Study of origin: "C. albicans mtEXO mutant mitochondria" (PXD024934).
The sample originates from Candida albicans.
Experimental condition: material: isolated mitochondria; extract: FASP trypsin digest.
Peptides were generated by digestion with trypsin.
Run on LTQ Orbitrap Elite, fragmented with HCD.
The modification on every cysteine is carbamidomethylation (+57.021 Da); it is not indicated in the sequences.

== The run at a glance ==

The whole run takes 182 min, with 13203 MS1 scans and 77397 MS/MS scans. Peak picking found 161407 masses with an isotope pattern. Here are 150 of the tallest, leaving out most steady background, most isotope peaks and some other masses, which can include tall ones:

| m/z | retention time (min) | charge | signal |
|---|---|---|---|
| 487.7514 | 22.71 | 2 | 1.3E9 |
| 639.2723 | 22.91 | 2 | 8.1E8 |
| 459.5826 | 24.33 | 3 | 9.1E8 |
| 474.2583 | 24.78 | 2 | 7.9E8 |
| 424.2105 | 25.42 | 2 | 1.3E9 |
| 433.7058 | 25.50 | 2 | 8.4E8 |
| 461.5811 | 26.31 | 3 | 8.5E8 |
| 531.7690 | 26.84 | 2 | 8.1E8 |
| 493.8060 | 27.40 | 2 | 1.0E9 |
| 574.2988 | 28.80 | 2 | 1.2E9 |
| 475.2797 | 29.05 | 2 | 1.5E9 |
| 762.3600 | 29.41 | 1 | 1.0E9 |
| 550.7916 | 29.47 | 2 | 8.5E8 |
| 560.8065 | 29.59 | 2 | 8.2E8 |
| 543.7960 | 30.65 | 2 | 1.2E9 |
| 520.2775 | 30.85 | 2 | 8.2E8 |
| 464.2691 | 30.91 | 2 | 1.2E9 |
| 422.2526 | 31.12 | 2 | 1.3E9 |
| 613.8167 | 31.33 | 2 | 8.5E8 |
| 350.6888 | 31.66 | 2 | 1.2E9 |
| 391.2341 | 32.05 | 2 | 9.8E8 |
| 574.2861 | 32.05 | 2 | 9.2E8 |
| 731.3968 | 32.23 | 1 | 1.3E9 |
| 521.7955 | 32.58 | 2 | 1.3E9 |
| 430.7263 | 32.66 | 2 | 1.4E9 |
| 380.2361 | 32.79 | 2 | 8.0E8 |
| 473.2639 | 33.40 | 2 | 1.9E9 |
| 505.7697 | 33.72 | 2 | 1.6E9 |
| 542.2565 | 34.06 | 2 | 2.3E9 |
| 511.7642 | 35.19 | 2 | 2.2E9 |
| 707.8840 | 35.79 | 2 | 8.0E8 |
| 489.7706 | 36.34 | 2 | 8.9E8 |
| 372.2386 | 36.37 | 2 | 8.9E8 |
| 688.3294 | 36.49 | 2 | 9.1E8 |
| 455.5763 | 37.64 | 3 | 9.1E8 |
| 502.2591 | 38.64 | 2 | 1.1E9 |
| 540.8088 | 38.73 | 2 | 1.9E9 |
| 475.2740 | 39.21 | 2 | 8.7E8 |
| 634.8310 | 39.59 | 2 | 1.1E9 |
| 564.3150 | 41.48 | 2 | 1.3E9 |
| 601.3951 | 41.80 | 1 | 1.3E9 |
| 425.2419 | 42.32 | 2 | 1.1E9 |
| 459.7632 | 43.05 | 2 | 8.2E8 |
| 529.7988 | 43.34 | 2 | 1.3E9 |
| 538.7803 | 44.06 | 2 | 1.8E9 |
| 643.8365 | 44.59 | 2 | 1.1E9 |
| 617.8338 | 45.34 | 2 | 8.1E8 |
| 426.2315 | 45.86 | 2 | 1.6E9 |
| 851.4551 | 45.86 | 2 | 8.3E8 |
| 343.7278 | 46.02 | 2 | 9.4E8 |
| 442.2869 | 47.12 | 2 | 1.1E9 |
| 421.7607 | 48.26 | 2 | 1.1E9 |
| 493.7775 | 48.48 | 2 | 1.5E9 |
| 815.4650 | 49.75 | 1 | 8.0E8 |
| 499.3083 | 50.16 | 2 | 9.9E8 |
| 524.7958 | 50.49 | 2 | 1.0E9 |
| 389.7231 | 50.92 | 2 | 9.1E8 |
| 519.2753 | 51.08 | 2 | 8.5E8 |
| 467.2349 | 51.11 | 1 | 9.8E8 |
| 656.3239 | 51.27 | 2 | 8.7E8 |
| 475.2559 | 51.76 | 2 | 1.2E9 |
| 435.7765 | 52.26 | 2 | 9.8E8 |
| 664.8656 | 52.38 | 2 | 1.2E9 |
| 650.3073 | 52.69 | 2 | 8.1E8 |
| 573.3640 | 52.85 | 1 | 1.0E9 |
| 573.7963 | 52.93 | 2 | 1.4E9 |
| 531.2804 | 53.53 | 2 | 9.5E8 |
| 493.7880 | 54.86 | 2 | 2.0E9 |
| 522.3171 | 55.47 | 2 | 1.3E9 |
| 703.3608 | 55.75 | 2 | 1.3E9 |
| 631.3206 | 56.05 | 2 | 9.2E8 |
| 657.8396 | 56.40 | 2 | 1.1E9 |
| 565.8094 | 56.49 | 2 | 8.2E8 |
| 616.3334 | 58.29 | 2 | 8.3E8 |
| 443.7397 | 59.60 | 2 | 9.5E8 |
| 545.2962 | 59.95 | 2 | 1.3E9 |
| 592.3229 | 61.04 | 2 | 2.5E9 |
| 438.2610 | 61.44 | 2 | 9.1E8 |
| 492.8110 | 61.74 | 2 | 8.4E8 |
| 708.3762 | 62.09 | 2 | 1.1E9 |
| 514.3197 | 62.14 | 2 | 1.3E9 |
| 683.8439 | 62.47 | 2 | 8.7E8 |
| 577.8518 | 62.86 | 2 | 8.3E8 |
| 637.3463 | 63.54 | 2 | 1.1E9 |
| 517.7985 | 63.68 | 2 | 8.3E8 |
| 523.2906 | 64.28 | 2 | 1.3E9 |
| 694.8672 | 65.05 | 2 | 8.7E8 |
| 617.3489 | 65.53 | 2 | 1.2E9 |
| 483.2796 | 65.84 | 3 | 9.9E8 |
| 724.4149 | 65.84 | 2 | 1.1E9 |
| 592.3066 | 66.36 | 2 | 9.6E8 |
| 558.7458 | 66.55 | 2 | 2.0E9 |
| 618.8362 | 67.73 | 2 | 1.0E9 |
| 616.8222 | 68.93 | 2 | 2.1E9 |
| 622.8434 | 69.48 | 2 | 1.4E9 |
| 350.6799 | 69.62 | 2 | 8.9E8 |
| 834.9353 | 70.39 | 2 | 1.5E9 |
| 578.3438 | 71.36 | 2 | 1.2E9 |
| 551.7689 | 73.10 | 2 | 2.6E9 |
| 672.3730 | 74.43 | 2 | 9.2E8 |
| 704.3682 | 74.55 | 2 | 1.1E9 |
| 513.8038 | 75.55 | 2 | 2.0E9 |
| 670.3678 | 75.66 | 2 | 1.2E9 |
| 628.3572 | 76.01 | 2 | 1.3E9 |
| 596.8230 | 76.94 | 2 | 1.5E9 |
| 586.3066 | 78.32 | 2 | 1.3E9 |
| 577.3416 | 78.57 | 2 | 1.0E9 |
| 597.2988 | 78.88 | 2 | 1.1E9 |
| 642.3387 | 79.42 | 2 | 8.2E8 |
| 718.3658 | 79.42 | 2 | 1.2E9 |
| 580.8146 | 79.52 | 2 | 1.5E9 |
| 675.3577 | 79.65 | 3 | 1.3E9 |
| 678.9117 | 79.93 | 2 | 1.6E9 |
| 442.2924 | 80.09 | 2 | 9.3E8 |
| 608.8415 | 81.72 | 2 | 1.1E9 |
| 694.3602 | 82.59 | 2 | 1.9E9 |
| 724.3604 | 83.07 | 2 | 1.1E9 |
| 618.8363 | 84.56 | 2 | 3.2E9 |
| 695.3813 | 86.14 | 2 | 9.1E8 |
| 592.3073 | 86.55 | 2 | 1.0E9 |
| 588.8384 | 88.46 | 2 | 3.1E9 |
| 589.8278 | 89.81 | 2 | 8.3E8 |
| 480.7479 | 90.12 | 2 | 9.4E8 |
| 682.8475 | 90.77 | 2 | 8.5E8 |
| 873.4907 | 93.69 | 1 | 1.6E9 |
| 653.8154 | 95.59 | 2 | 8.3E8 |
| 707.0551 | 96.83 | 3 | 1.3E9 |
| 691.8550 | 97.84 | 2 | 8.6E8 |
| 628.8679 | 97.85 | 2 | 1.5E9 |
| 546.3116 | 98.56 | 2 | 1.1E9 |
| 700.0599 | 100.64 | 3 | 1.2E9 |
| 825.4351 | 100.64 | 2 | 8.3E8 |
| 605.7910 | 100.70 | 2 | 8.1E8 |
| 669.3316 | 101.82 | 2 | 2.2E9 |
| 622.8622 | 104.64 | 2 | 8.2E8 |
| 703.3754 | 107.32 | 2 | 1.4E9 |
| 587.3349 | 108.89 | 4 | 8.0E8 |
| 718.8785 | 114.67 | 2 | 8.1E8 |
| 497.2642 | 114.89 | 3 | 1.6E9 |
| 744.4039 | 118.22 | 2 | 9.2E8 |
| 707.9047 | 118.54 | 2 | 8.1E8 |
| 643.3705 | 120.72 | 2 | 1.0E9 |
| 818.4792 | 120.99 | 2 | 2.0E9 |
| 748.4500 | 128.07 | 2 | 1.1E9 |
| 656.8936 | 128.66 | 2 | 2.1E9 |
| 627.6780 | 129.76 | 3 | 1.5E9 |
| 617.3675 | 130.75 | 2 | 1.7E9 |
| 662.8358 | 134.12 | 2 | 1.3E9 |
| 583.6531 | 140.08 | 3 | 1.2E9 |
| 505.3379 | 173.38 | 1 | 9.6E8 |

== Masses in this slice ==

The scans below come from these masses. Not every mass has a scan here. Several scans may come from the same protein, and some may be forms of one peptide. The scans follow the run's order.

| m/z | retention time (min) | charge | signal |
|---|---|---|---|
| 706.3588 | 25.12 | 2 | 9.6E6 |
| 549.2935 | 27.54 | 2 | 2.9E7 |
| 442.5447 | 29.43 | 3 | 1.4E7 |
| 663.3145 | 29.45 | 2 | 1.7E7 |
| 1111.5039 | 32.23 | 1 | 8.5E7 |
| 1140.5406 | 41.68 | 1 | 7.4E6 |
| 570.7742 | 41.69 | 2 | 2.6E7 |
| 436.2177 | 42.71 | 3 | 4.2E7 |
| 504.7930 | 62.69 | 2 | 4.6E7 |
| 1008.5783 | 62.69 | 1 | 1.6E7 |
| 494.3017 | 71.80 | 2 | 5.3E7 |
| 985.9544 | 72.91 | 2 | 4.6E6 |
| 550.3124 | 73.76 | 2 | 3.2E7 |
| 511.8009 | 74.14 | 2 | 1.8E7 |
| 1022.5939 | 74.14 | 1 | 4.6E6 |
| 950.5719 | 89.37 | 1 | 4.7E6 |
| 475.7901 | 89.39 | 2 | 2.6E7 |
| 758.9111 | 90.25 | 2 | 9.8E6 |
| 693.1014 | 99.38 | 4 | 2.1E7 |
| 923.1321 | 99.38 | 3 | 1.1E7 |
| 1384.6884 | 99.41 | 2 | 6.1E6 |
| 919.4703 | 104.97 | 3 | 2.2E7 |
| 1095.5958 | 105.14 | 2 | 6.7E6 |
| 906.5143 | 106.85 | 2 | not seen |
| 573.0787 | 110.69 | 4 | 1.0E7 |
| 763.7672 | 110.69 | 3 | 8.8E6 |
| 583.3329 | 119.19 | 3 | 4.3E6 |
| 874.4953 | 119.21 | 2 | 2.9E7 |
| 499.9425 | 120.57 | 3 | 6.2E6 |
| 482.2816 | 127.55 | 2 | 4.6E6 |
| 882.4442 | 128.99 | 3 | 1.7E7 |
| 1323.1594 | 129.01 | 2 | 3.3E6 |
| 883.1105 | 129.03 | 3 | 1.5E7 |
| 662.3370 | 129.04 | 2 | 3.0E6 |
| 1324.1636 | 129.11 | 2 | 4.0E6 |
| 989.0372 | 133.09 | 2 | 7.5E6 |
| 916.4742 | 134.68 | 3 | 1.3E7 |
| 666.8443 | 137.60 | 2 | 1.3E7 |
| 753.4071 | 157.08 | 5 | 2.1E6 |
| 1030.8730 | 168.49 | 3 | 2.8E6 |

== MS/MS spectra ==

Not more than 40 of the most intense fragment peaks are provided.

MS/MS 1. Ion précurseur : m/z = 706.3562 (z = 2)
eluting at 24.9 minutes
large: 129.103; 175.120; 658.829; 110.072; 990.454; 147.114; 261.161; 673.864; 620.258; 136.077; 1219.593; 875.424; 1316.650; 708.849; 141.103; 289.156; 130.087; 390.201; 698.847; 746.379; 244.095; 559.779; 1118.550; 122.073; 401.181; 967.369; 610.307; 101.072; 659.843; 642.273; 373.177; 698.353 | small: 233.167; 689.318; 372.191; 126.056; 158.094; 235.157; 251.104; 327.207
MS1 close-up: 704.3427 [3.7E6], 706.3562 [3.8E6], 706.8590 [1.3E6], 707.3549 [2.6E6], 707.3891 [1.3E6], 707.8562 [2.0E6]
Fragment matches: none
Likeliest peptide: unassigned

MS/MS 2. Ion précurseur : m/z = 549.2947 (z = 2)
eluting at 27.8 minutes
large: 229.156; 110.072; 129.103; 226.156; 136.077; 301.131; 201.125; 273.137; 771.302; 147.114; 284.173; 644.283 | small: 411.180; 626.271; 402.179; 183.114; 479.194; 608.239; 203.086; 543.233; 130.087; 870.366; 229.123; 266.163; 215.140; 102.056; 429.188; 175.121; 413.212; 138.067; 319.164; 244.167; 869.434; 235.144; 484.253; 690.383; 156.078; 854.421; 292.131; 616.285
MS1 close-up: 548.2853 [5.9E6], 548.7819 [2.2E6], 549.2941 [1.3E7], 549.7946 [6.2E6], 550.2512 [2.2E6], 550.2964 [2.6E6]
Fragment matches: none
Likeliest peptide: not identified

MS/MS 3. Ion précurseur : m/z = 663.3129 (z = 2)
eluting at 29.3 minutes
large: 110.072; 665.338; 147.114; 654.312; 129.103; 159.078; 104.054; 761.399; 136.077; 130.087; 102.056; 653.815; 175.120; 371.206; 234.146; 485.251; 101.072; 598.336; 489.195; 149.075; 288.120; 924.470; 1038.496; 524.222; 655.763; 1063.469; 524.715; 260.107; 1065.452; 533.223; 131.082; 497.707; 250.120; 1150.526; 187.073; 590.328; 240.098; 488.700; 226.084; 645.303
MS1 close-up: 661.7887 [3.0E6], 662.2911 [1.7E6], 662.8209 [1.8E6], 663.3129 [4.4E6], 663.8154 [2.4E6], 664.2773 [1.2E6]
Fragment matches: 147.114: y1, 234.146: y2, 371.206: y3, 485.251: y4, 598.336: y5, 761.399: y6, 924.470: y7, 1038.496: y8, 159.078: b2, 288.120: b3, 129.103: y1-H2O, 130.087: y1-NH3, 1150.526: y9-NH3, 131.082: a2, 654.312: precursor-H2O^2, 187.073: internal-GE, 102.056: imm E, 110.072: imm H, 136.077: imm Y
Likeliest peptide: TGENYYLNHSK (prob. 99%)
From: Pantoate--beta-alanine ligase (PAN6, A0A1D8PS97)

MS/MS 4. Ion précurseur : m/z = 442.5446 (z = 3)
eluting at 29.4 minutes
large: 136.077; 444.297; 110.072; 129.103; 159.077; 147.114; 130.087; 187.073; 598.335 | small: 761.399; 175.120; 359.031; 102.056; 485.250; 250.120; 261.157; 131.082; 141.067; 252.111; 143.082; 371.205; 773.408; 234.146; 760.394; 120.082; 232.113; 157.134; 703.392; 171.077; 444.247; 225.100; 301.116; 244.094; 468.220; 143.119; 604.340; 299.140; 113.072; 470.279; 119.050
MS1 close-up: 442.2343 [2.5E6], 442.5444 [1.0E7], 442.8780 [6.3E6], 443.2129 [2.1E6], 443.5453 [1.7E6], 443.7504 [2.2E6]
The same neutral mass as scan 3, in a different charge state and at about the same time. Recurring here: scan 3's b2, y1, y2, y3, y4, y5 and y6.
Fragment matches: 147.114: y1, 234.146: y2, 371.205: y3, 485.250: y4, 598.335: y5, 761.399: y6, 159.077: b2, 129.103: y1-H2O, 130.087: y1-NH3, 468.220: y4-NH3, 141.067: b2-H2O, 131.082: a2, 187.073: internal-GE, 225.100: internal-HS, 244.094: internal-EN, 252.111: internal-NH, 301.116: internal-GEN, 102.056: imm E, 110.072: imm H, 136.077: imm Y
Likeliest peptide: TGENYYLNHSK (prob. 99%)
From: Pantoate--beta-alanine ligase (PAN6, A0A1D8PS97)

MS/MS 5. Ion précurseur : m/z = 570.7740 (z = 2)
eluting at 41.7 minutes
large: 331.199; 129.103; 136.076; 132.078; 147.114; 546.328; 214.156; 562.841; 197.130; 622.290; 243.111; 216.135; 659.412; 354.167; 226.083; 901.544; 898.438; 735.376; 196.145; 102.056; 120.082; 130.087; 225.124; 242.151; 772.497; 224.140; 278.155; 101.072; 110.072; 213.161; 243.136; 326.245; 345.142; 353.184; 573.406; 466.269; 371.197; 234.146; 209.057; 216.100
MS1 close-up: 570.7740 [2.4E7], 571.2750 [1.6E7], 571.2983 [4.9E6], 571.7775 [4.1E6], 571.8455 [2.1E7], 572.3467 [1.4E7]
Fragment matches: 147.114: y1, 278.155: y2, 622.290: y5, 735.376: y6, 898.438: y7, 243.111: b2, 129.103: y1-H2O, 130.087: y1-NH3, 226.083: b2-NH3, 345.142: internal-SQE, 101.072: imm Q, 102.056: imm E, 136.076: imm Y
Likeliest peptide: NQYLSQEMK (prob. 99%)
From: Pantoate--beta-alanine ligase (PAN6, A0A1D8PS97)

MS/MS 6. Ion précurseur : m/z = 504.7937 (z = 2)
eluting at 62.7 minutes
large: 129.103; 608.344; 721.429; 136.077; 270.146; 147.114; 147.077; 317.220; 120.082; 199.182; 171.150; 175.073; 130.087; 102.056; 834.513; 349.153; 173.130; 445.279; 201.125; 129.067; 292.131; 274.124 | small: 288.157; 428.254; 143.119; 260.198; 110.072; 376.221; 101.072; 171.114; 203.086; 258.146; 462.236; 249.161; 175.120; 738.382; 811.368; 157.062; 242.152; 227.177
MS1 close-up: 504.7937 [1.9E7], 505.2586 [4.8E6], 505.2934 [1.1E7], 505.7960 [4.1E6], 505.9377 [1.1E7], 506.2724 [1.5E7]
Fragment matches: 147.114: y1, 260.198: y2, 317.220: y3, 445.279: y4, 608.344: y5, 721.429: y6, 834.513: y7, 175.073: b2, 288.157: b3, 129.103: y1-H2O, 130.087: y1-NH3, 428.254: y4-NH3, 157.062: b2-H2O, 270.146: b3-H2O, 147.077: a2, 143.119: internal-GL-CO, 171.114: internal-GL, 173.130: internal-SL-CO, 199.182: internal-LI-CO, 201.125: internal-SL, 227.177: internal-LI, 292.131: internal-YQ, 349.153: internal-YQG, 462.236: internal-IYQG, 101.072: imm Q, 136.077: imm Y
Likeliest peptide: SSLIYQGLK (prob. 99%)
From: Pantoate--beta-alanine ligase (PAN6, A0A1D8PS97)

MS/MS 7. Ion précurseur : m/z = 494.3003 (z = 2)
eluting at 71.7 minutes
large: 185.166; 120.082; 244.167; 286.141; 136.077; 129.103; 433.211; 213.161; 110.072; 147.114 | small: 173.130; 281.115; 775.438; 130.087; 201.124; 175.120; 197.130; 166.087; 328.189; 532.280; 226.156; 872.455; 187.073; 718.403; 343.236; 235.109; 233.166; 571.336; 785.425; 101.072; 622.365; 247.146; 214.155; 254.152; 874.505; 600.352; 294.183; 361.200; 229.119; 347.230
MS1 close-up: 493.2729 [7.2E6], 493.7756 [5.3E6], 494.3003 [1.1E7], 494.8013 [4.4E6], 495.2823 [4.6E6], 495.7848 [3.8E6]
Fragment matches: 147.114: y1, 244.167: y2, 343.236: y3, 775.438: y7, 874.505: y8, 213.161: b2, 328.189: b3, 129.103: y1-H2O, 130.087: y1-NH3, 226.156: y2-H2O, 185.166: a2, 187.073: internal-DA, 197.130: internal-VP, 247.146: internal-VF, 286.141: internal-VDA, 433.211: internal-DAVF, 120.082: imm F
Likeliest peptide: IVDAVFVPK (prob. 99%)
From: Pantoate--beta-alanine ligase (PAN6, A0A1D8PS97)

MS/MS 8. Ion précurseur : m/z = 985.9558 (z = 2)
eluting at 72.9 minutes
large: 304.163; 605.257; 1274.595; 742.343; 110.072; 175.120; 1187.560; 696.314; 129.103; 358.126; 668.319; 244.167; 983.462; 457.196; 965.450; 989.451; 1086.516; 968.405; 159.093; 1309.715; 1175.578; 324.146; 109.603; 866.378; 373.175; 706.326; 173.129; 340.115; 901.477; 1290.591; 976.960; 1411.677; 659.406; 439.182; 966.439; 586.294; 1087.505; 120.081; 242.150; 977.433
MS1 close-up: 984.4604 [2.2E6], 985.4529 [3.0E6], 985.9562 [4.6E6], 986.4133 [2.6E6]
Fragment matches: 175.120: y1, 304.163: y2, 605.257: y5, 1086.516: y10, 1187.560: y11, 1274.595: y12, 706.326: y13^2, 373.175: b4, 696.314: b6, 983.462: b9, 866.378: b8-H2O, 965.450: b9-H2O, 173.129: a2, 668.319: a6, 324.146: internal-WH, 110.072: imm H, 159.093: imm W
Likeliest peptide: SIGDWHSTVPVADGEDER selected as M+1 (prob. 99%)
From: phosphoadenylyl-sulfate reductase (thioredoxin) (MET16, Q5A0Z0)

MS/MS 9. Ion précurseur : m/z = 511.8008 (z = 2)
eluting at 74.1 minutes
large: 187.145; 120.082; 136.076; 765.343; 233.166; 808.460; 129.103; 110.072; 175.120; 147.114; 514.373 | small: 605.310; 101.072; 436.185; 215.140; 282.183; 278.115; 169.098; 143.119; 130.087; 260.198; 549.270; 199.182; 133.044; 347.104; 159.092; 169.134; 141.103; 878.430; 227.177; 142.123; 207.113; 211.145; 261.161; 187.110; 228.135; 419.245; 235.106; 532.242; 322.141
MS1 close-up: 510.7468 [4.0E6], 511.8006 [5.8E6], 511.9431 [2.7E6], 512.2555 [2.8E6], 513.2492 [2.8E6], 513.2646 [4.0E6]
Fragment matches: 147.114: y1, 260.198: y2, 808.460: y7, 215.140: b2, 129.103: y1-H2O, 130.087: y1-NH3, 187.145: a2, 322.141: internal-SAY, 436.185: internal-SAYN, 136.076: imm Y
Likeliest peptide: TLSAYNIIK (prob. 90%)
From: phosphoadenylyl-sulfate reductase (thioredoxin) (MET16, Q5A0Z0)

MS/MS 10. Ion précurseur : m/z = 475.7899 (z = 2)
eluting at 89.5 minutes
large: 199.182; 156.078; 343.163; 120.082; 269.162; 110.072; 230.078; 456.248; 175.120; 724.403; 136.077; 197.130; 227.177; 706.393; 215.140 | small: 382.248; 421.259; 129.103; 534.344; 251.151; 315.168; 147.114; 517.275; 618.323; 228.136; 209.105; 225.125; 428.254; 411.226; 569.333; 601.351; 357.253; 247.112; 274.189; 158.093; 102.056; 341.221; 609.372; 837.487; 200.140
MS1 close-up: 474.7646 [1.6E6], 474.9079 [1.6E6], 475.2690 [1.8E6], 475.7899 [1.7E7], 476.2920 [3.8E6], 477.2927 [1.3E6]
Fragment matches: 156.078: y1, 269.162: y2, 382.248: y3, 609.372: y5, 724.403: y6, 837.487: y7, 227.177: b2, 456.248: b4, 569.333: b5, 251.151: y2-H2O, 706.393: y6-H2O, 199.182: a2, 428.254: a4, 200.140: internal-NI-CO, 228.136: internal-NI, 230.078: internal-DN, 341.221: internal-NII, 343.163: internal-IDN, 110.072: imm H
Likeliest peptide: LIDNIILH (prob. 99%)
From: Pantoate--beta-alanine ligase (PAN6, A0A1D8PS97)

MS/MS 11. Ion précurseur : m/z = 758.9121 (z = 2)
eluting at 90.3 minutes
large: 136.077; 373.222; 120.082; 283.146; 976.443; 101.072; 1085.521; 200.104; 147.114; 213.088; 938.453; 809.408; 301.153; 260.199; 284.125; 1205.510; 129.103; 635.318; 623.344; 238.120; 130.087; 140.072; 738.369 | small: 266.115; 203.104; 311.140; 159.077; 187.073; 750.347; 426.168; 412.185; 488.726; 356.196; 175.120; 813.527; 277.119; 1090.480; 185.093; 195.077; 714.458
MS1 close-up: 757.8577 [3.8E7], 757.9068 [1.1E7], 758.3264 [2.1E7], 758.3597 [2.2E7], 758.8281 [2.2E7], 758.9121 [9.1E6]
Fragment matches: 147.114: y1, 714.458: y6, 813.527: y7, 187.073: b2, 129.103: y1-H2O, 130.087: y1-NH3, 426.168: b4-NH3, 159.077: a2, 101.072: imm Q
Likeliest peptide: DAQQCVVIQNLVK selected as M+2 (prob. 65%)
From: Pantoate--beta-alanine ligase (PAN6, A0A1D8PS97), if the peptide is right

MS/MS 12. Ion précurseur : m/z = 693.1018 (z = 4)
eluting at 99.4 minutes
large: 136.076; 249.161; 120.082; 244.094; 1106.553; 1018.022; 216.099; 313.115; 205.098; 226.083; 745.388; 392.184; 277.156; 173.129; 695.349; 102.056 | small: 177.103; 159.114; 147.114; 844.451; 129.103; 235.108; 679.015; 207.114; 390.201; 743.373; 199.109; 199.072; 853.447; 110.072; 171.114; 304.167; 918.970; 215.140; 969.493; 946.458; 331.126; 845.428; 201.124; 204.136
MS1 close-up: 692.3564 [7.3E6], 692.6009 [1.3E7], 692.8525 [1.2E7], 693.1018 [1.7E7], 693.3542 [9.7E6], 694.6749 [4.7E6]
Fragment matches: 147.114: y1, 853.447: y16^2, 918.970: y17^2, 969.493: y18^2, 1018.022: y19^2, 679.015: y19^3, 244.094: b2, 331.126: b3, 129.103: y1-H2O, 226.083: b2-H2O, 313.115: b3-H2O, 216.099: a2, 304.167: internal-VGF, 102.056: imm E, 110.072: imm H, 120.082: imm F
Likeliest peptide: NESVGFVPTMGALHAGHCSLINQSIK selected as M+2 (prob. 90%)
From: Pantoate--beta-alanine ligase (PAN6, A0A1D8PS97)

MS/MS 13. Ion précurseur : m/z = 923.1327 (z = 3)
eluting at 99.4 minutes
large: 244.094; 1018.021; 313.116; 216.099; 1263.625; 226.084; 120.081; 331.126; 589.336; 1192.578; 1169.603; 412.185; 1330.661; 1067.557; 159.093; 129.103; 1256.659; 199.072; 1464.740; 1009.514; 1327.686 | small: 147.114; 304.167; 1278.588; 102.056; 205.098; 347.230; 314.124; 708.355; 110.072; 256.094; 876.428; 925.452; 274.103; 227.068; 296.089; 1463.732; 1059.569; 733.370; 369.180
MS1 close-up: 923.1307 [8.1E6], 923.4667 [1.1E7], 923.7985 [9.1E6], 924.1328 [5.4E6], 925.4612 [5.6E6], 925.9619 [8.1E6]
Fragment matches: 147.114: y1, 347.230: y3, 589.336: y5, 1256.659: y11, 1327.686: y12, 1464.740: y13, 1018.021: y19^2, 1067.557: y20^2, 1169.603: y22^2, 244.094: b2, 331.126: b3, 129.103: y1-H2O, 1009.514: y19-NH3^2, 226.084: b2-H2O, 227.068: b2-NH3, 313.116: b3-H2O, 412.185: b4-H2O, 216.099: a2, 205.098: internal-GF, 304.167: internal-VGF, 102.056: imm E, 110.072: imm H, 120.081: imm F
Likeliest peptide: NESVGFVPTMGALHAGHCSLINQSIK (prob. 90%)
From: Pantoate--beta-alanine ligase (PAN6, A0A1D8PS97)

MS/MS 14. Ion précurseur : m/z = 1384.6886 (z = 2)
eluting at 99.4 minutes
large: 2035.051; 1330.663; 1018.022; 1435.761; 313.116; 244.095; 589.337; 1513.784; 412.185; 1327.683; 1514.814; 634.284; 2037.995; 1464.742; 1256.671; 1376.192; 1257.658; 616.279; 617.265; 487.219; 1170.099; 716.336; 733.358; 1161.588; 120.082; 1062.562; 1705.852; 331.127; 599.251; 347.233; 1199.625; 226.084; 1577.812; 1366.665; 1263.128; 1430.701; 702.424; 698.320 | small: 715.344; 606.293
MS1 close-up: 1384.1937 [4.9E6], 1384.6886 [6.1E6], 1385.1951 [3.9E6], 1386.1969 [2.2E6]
Fragment matches: 347.233: y3, 589.337: y5, 702.424: y6, 1062.562: y9, 1199.625: y10, 1256.671: y11, 1327.683: y12, 1464.742: y13, 1577.812: y14, 1705.852: y16, 2035.051: y19, 1018.022: y19^2, 244.095: b2, 331.127: b3, 487.219: b5, 634.284: b6, 733.358: b7, 226.084: b2-H2O, 313.116: b3-H2O, 412.185: b4-H2O, 616.279: b6-H2O, 617.265: b6-NH3, 715.344: b7-H2O, 716.336: b7-NH3, 606.293: a6, 120.082: imm F
Likeliest peptide: NESVGFVPTMGALHAGHCSLINQSIK selected as M+1 (prob. 99%)
From: Pantoate--beta-alanine ligase (PAN6, A0A1D8PS97)

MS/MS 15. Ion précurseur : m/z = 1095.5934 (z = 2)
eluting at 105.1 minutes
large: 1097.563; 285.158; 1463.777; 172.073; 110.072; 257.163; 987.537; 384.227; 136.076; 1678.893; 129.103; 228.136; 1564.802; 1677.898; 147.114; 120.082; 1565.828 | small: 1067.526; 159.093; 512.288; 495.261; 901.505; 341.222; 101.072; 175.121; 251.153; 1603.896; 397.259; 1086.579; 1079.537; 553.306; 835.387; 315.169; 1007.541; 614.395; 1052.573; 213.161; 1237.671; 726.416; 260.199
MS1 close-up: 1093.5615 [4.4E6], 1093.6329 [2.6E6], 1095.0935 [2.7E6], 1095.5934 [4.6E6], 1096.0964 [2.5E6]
Fragment matches: 147.114: y1, 260.199: y2, 397.259: y3, 987.537: y8, 1237.671: y10, 1463.777: y12, 1677.898: y14, 172.073: b2, 285.158: b3, 384.227: b4, 512.288: b5, 726.416: b7, 129.103: y1-H2O, 495.261: b5-NH3, 257.163: a3, 1086.579: precursor-NH3^2, 213.161: internal-IV, 228.136: internal-NI, 251.153: internal-HI, 341.222: internal-IVQ, 101.072: imm Q, 110.072: imm H, 120.082: imm F, 1678.893: y14 isotope
Likeliest peptide: GNIVQLTPEHISFLNEHLK selected as M+1 (prob. 99%)
From: phosphoadenylyl-sulfate reductase (thioredoxin) (MET16, Q5A0Z0)

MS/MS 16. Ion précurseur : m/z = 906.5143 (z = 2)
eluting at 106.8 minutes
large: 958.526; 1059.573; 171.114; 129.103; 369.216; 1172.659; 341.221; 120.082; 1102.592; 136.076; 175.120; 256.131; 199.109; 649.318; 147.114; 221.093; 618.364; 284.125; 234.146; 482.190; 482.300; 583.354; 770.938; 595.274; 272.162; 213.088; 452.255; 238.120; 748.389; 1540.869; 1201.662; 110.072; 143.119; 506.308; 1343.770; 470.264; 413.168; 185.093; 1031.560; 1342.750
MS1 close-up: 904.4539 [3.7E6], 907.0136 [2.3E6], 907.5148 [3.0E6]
Fragment matches: none
Likeliest peptide: no peptide assigned

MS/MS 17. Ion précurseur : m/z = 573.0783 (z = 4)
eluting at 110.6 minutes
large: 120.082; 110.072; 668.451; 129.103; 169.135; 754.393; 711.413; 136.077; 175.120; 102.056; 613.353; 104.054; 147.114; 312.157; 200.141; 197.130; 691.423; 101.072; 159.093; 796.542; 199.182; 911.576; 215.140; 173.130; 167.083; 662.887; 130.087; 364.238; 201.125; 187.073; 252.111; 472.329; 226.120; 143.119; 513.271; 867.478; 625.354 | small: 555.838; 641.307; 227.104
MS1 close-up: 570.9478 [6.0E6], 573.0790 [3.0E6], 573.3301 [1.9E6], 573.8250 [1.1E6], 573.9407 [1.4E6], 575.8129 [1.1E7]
Fragment matches: 175.120: y1, 472.329: y4, 668.451: y6, 796.542: y7, 911.576: y8, 555.838: y10^2, 613.353: y11^2, 662.887: y12^2, 711.413: y13^2, 364.238: b3, 625.354: b5, 754.393: b6, 867.478: b7, 199.182: a2, 169.135: internal-PV-CO, 187.073: internal-DA, 197.130: internal-PV, 252.111: internal-HN, 312.157: internal-PVD, 101.072: imm Q, 102.056: imm E, 110.072: imm H, 120.082: imm F
Likeliest peptide: LLHNFELPVDAQDKPVALLR selected as M+1 (prob. 99%)
From: Ribosome biogenesis protein NSA1 (NSA1, Q5A2T0)

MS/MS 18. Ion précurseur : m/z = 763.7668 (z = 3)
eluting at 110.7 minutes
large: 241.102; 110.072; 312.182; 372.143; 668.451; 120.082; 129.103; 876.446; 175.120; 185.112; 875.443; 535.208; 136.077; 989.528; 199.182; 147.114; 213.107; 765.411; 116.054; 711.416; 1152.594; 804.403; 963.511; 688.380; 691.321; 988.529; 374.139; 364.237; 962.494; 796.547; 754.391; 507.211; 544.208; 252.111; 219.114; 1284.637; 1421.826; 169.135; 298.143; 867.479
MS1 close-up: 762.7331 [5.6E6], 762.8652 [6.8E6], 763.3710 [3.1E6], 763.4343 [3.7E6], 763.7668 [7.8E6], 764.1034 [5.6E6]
Fragment matches: 175.120: y1, 668.451: y6, 796.547: y7, 1421.826: y13, 711.416: y13^2, 364.237: b3, 754.391: b6, 867.479: b7, 199.182: a2, 110.072: imm H, 120.082: imm F
Likeliest peptide: LLHNFELPVDAQDKPVALLR selected as M+1 (prob. 90%)
From: Ribosome biogenesis protein NSA1 (NSA1, Q5A2T0)

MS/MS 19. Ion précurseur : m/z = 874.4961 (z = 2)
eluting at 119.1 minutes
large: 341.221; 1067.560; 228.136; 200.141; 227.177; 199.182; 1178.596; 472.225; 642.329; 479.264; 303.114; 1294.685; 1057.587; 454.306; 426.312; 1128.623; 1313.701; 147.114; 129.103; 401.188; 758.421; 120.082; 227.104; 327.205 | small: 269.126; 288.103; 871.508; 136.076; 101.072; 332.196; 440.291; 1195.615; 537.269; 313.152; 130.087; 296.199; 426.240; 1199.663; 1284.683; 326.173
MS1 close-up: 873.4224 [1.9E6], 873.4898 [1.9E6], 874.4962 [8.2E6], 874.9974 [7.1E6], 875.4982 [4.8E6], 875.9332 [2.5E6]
Fragment matches: 147.114: y1, 332.196: y3, 479.264: y4, 642.329: y5, 1067.560: y9, 1195.615: y10, 1294.685: y11, 227.177: b2, 341.221: b3, 454.306: b4, 129.103: y1-H2O, 130.087: y1-NH3, 1178.596: y10-NH3, 199.182: a2, 426.312: a4, 200.141: internal-LN-CO, 228.136: internal-LN, 313.152: internal-PTN, 327.205: internal-NIV, 426.240: internal-VQPT, 440.291: internal-LNIV, 101.072: imm Q, 120.082: imm F, 136.076: imm Y
Likeliest peptide: LLNIVQPTNIYFGQK (prob. 99%)
From: Pantoate--beta-alanine ligase (PAN6, A0A1D8PS97)

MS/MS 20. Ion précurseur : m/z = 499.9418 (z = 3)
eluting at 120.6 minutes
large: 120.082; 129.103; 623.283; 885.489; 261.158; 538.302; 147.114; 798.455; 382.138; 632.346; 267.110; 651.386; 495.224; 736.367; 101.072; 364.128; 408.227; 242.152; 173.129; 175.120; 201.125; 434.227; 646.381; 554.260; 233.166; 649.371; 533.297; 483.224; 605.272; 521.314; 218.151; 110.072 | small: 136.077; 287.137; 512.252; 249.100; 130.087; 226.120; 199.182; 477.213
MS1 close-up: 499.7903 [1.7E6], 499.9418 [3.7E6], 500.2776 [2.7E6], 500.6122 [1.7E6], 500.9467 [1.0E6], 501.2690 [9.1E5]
Fragment matches: 147.114: y1, 261.158: y2, 408.227: y3, 521.314: y4, 649.371: y5, 267.110: b2, 382.138: b3, 495.224: b4, 623.283: b5, 736.367: b6, 129.103: y1-H2O, 130.087: y1-NH3, 632.346: y5-NH3, 249.100: b2-H2O, 364.128: b3-H2O, 477.213: b4-H2O, 605.272: b5-H2O, 242.152: internal-LQ, 101.072: imm Q, 110.072: imm H, 120.082: imm F
Likeliest peptide: EHDLQILQLFNK (prob. 99%)
From: Ribosome biogenesis protein NSA1 (NSA1, Q5A2T0)

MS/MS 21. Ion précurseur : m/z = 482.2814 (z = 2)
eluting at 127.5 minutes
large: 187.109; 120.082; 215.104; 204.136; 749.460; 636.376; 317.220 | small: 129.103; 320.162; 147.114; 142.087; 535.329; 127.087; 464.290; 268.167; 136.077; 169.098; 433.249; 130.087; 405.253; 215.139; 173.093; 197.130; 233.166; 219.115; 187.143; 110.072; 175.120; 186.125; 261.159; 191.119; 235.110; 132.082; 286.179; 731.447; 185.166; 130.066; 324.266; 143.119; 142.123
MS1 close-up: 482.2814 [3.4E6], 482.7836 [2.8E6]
Fragment matches: 147.114: y1, 204.136: y2, 317.220: y3, 464.290: y4, 535.329: y5, 268.167: y5^2, 636.376: y6, 749.460: y7, 215.104: b2, 129.103: y1-H2O, 130.087: y1-NH3, 186.125: y2-H2O, 731.447: y7-H2O, 187.109: a2, 173.093: internal-TA, 187.143: internal-LT-CO, 191.119: internal-AF-CO, 197.130: internal-LT-H2O, 215.139: internal-LT, 219.115: internal-AF, 233.166: internal-FL-CO, 261.159: internal-FL, 286.179: internal-LTA, 320.162: internal-TAF, 433.249: internal-LTAF, 120.082: imm F
Likeliest peptide: DVLTAFLGK (prob. 99%)
From: Farnesyl pyrophosphate synthase (ERG20, A0A1D8PH78)

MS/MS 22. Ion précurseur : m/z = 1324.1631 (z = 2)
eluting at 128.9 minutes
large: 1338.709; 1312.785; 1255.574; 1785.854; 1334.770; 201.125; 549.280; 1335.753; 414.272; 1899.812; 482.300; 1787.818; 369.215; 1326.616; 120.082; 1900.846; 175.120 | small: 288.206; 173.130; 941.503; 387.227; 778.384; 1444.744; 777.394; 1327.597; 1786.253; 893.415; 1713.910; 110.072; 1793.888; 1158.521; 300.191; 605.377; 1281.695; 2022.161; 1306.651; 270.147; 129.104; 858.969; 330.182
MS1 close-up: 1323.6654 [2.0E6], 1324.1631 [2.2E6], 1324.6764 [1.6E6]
Fragment matches: 175.120: y1, 549.280: y4, 777.394: y6, 1158.521: y9, 1255.574: y10, 1326.616: y11, 893.415: y15^2, 201.125: b2, 300.191: b3, 387.227: b4, 369.215: b4-H2O, 482.300: b5-H2O, 173.130: a2, 110.072: imm H, 120.082: imm F
Likeliest peptide: TVVSIFVNPSQFAPHEDLDNYPR selected as M+2 (prob. 70%); alternatively TVVSIFVN(+0.98)PSQFAPHEDLDNYPR selected as M+1 (prob. 20%)
A deamidated peptide is hard to tell from a heavier isotope of the unmodified one.
From: Pantoate--beta-alanine ligase (PAN6, A0A1D8PS97)

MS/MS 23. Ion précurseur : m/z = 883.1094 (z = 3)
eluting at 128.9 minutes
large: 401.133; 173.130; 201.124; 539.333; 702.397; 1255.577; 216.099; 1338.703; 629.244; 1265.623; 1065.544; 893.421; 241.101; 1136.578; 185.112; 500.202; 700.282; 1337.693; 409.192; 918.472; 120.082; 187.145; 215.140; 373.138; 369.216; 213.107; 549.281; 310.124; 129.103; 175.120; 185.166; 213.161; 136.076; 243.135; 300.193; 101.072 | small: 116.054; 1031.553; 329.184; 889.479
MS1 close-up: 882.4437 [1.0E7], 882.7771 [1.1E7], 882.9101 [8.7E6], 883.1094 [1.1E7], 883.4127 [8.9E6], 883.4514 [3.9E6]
Fragment matches: 175.120: y1, 549.281: y4, 1255.577: y10, 893.421: y15^2, 201.124: b2, 300.193: b3, 369.216: b4-H2O, 173.130: a2, 101.072: imm Q, 120.082: imm F, 136.076: imm Y
Likeliest peptide: TVVSIFVNPSQFAPHEDLDNYPR selected as M+2 (prob. 85%); alternatively TVVSIFVN(+0.98)PSQFAPHEDLDNYPR selected as M+1 (prob. 5%)
A deamidated peptide is hard to tell from a heavier isotope of the unmodified one.
From: Pantoate--beta-alanine ligase (PAN6, A0A1D8PS97)

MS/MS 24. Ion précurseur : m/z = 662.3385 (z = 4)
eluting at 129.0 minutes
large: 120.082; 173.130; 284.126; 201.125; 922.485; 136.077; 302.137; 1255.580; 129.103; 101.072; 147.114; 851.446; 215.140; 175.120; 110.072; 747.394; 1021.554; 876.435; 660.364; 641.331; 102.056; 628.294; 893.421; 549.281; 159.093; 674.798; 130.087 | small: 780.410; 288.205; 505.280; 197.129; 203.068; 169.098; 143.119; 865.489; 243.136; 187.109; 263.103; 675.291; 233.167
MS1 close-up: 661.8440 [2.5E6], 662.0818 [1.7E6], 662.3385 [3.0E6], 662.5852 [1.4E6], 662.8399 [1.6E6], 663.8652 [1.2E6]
Fragment matches: 175.120: y1, 549.281: y4, 1255.580: y10, 628.294: y10^2, 893.421: y15^2, 201.125: b2, 173.130: a2, 169.098: internal-AP, 187.109: internal-VS, 101.072: imm Q, 102.056: imm E, 110.072: imm H, 120.082: imm F, 136.077: imm Y
Likeliest peptide: TVVSIFVNPSQFAPHEDLDNYPR selected as M+1 (prob. 60%)
From: Pantoate--beta-alanine ligase (PAN6, A0A1D8PS97), if the peptide is right

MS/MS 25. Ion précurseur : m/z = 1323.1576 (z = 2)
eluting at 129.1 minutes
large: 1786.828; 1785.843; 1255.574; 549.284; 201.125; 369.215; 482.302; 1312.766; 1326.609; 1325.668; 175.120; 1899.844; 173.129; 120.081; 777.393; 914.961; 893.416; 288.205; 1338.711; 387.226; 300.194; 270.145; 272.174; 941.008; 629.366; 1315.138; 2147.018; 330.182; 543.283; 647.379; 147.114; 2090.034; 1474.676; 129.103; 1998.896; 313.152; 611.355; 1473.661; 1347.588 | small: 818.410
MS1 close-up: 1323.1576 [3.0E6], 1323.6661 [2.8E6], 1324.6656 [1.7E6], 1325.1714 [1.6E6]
Fragment matches: 175.120: y1, 272.174: y2, 549.284: y4, 777.393: y6, 1255.574: y10, 1326.609: y11, 1473.661: y12, 1785.843: y15, 893.416: y15^2, 1899.844: y16, 201.125: b2, 300.194: b3, 387.226: b4, 647.379: b6, 369.215: b4-H2O, 482.302: b5-H2O, 629.366: b6-H2O, 173.129: a2, 313.152: internal-PSQ, 120.081: imm F, 1474.676: y12 isotope
Likeliest peptide: TVVSIFVNPSQFAPHEDLDNYPR (prob. 99%)
From: Pantoate--beta-alanine ligase (PAN6, A0A1D8PS97)

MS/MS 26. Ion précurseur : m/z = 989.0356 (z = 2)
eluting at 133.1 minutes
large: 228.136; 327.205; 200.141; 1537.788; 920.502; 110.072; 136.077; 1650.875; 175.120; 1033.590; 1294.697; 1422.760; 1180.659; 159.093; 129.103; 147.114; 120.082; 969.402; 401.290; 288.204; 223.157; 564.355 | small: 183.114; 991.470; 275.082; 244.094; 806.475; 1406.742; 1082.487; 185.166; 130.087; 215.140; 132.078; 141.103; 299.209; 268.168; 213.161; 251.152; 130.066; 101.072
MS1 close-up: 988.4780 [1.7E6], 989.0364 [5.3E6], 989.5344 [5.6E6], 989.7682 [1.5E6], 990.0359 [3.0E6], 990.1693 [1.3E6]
Fragment matches: 175.120: y1, 288.204: y2, 401.290: y3, 564.355: y4, 920.502: y7, 1033.590: y8, 1180.659: y9, 1294.697: y10, 1422.760: y11, 1537.788: y12, 1650.875: y13, 228.136: b2, 327.205: b3, 200.141: a2, 299.209: a3, 185.166: internal-LV-CO, 213.161: internal-LV, 244.094: internal-DQ, 101.072: imm Q, 120.082: imm F, 136.077: imm Y
Likeliest peptide: NLVIDQNFINNQYLLR (prob. 99%)
From: Protoheme IX farnesyltransferase, mitochondrial (CAALFM_C502040WA, A0A1D8PNE8)

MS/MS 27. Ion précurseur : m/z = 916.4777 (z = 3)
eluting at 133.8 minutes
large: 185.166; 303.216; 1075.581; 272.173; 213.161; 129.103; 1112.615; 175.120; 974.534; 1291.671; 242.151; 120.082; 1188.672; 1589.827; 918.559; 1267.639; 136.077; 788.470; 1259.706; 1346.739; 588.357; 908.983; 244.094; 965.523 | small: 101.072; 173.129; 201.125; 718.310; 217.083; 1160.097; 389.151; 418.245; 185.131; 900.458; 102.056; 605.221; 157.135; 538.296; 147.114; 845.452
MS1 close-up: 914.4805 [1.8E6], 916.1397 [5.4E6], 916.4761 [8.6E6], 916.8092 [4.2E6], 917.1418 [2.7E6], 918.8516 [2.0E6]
Fragment matches: none
Likeliest peptide: unidentified

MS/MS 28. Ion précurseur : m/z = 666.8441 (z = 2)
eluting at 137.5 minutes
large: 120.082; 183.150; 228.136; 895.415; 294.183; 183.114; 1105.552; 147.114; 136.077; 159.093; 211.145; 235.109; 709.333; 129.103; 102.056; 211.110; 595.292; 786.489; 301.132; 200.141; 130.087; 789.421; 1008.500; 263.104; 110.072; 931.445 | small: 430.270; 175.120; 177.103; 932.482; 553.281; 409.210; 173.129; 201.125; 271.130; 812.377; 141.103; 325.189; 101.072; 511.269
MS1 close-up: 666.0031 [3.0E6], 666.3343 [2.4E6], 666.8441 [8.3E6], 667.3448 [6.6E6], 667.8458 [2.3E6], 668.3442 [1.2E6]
Fragment matches: 147.114: y1, 294.183: y2, 409.210: y3, 595.292: y4, 709.333: y5, 895.415: y6, 1008.500: y7, 1105.552: y8, 553.281: y8^2, 228.136: b2, 325.189: b3, 129.103: y1-H2O, 130.087: y1-NH3, 211.110: b2-NH3, 200.141: a2, 183.150: internal-PL-CO, 211.145: internal-PL, 235.109: internal-DF-CO, 263.104: internal-DF, 301.132: internal-WN, 511.269: internal-NPLW, 812.377: internal-PLWNWD, 120.082: imm F, 159.093: imm W
Likeliest peptide: INPLWNWDFK (prob. 99%)
From: phosphoadenylyl-sulfate reductase (thioredoxin) (MET16, Q5A0Z0)

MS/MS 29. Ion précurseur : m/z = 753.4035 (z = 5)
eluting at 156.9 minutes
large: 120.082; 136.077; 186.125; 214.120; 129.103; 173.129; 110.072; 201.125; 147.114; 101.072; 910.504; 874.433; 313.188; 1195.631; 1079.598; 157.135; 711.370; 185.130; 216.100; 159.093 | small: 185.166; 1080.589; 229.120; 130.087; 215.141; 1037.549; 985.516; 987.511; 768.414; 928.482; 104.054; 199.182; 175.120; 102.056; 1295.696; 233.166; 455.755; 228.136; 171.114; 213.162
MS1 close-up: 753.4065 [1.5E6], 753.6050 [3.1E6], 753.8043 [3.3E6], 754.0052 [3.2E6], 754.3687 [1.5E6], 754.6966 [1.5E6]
Fragment matches: 147.114: y1, 1079.598: y9, 928.482: y15^2, 201.125: b2, 711.370: b12^2, 129.103: y1-H2O, 130.087: y1-NH3, 173.129: a2, 185.166: internal-LV-CO, 213.162: internal-LV, 215.141: internal-TL, 216.100: internal-SQ, 228.136: internal-VQ, 229.120: internal-ID, 101.072: imm Q, 102.056: imm E, 110.072: imm H, 120.082: imm F, 136.077: imm Y
Likeliest peptide: LSQELEKDHLIDLIFLDTLYHFPQTHELVQK (prob. 60%)
From: phosphoadenylyl-sulfate reductase (thioredoxin) (MET16, Q5A0Z0), if the peptide is right

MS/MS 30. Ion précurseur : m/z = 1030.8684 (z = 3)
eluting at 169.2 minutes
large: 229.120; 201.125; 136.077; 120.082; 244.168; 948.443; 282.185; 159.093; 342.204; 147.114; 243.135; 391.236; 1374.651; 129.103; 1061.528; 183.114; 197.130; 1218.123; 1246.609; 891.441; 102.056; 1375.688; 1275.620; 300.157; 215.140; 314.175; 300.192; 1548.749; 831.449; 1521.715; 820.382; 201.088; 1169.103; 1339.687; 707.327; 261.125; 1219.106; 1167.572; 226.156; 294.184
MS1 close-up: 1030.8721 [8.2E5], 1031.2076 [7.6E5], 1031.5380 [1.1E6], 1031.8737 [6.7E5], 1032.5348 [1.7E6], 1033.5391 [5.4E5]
Fragment matches: none
Likeliest peptide: no peptide assigned

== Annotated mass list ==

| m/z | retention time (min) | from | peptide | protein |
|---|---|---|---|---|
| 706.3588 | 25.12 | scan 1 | not assigned | - |
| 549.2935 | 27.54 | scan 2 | not assigned | - |
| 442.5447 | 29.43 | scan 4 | TGENYYLNHSK | PAN6 |
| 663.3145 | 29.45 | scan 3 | TGENYYLNHSK | PAN6 |
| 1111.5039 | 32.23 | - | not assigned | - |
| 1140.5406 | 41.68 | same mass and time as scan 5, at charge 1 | NQYLSQEMK | PAN6 |
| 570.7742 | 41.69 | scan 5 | NQYLSQEMK | PAN6 |
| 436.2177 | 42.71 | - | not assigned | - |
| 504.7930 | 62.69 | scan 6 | SSLIYQGLK | PAN6 |
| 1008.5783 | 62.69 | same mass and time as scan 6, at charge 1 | SSLIYQGLK | PAN6 |
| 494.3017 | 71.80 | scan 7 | IVDAVFVPK | PAN6 |
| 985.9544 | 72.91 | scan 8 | SIGDWHSTVPVADGEDER selected as M+1 | MET16 |
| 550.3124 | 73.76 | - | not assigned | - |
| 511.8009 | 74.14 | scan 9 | TLSAYNIIK | MET16 |
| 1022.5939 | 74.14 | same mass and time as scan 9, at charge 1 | TLSAYNIIK | MET16 |
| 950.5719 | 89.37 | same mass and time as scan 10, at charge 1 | LIDNIILH | PAN6 |
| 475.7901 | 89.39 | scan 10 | LIDNIILH | PAN6 |
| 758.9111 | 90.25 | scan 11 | DAQQCVVIQNLVK selected as M+2 (uncertain) | PAN6, if the peptide is right |
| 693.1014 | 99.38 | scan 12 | NESVGFVPTMGALHAGHCSLINQSIK selected as M+2 | PAN6 |
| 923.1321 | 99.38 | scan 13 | NESVGFVPTMGALHAGHCSLINQSIK | PAN6 |
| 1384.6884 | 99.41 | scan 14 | NESVGFVPTMGALHAGHCSLINQSIK selected as M+1 | PAN6 |
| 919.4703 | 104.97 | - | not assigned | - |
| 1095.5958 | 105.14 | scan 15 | GNIVQLTPEHISFLNEHLK selected as M+1 | MET16 |
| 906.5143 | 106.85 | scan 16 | not assigned | - |
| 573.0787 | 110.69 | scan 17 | LLHNFELPVDAQDKPVALLR selected as M+1 | NSA1 |
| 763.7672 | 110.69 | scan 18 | LLHNFELPVDAQDKPVALLR selected as M+1 | NSA1 |
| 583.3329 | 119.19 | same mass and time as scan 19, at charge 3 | LLNIVQPTNIYFGQK | PAN6 |
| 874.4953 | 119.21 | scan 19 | LLNIVQPTNIYFGQK | PAN6 |
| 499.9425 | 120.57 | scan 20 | EHDLQILQLFNK | NSA1 |
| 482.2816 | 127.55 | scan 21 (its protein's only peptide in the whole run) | DVLTAFLGK | ERG20 (rests on one peptide) |
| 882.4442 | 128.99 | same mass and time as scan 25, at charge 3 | TVVSIFVNPSQFAPHEDLDNYPR | PAN6 |
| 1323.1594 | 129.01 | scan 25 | TVVSIFVNPSQFAPHEDLDNYPR | PAN6 |
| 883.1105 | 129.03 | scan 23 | TVVSIFVNPSQFAPHEDLDNYPR selected as M+2 | PAN6 |
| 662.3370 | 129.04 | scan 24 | TVVSIFVNPSQFAPHEDLDNYPR selected as M+1 (uncertain) | PAN6, if the peptide is right |
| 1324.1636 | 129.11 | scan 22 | TVVSIFVNPSQFAPHEDLDNYPR selected as M+2 (uncertain) | PAN6 |
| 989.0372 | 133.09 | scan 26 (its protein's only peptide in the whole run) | NLVIDQNFINNQYLLR | Protoheme IX farnesyltransferase, mitochondrial (A0A1D8PNE8) (rests on one peptide) |
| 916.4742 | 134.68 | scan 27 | not assigned | - |
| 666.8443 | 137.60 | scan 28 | INPLWNWDFK | MET16 |
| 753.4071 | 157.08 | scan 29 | LSQELEKDHLIDLIFLDTLYHFPQTHELVQK (uncertain) | MET16, if the peptide is right |
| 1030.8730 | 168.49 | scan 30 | not assigned | - |

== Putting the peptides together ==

- Scans 3, 4, 5, 6, 7, 10, 12, 13, 14, 19, 22, 23 and 25: 8 peptides of Pantoate--beta-alanine ligase (PAN6, A0A1D8PS97). These scans cover residues 27-52, 57-79, 100-108, 157-171, 210-218, 221-240 and 309-316 of its 316 residues. Scans 11 and 24 may belong here too.
- Scans 8, 9, 15 and 28: 4 peptides of phosphoadenylyl-sulfate reductase (thioredoxin) (MET16, Q5A0Z0). These scans cover residues 2-29, 177-186 and 209-226 of its 252 residues. Scan 29 may belong here too.
- Scans 17, 18 and 20: 2 peptides of Ribosome biogenesis protein NSA1 (NSA1, Q5A2T0). These scans cover residues 86-105 and 164-175 of its 406 residues.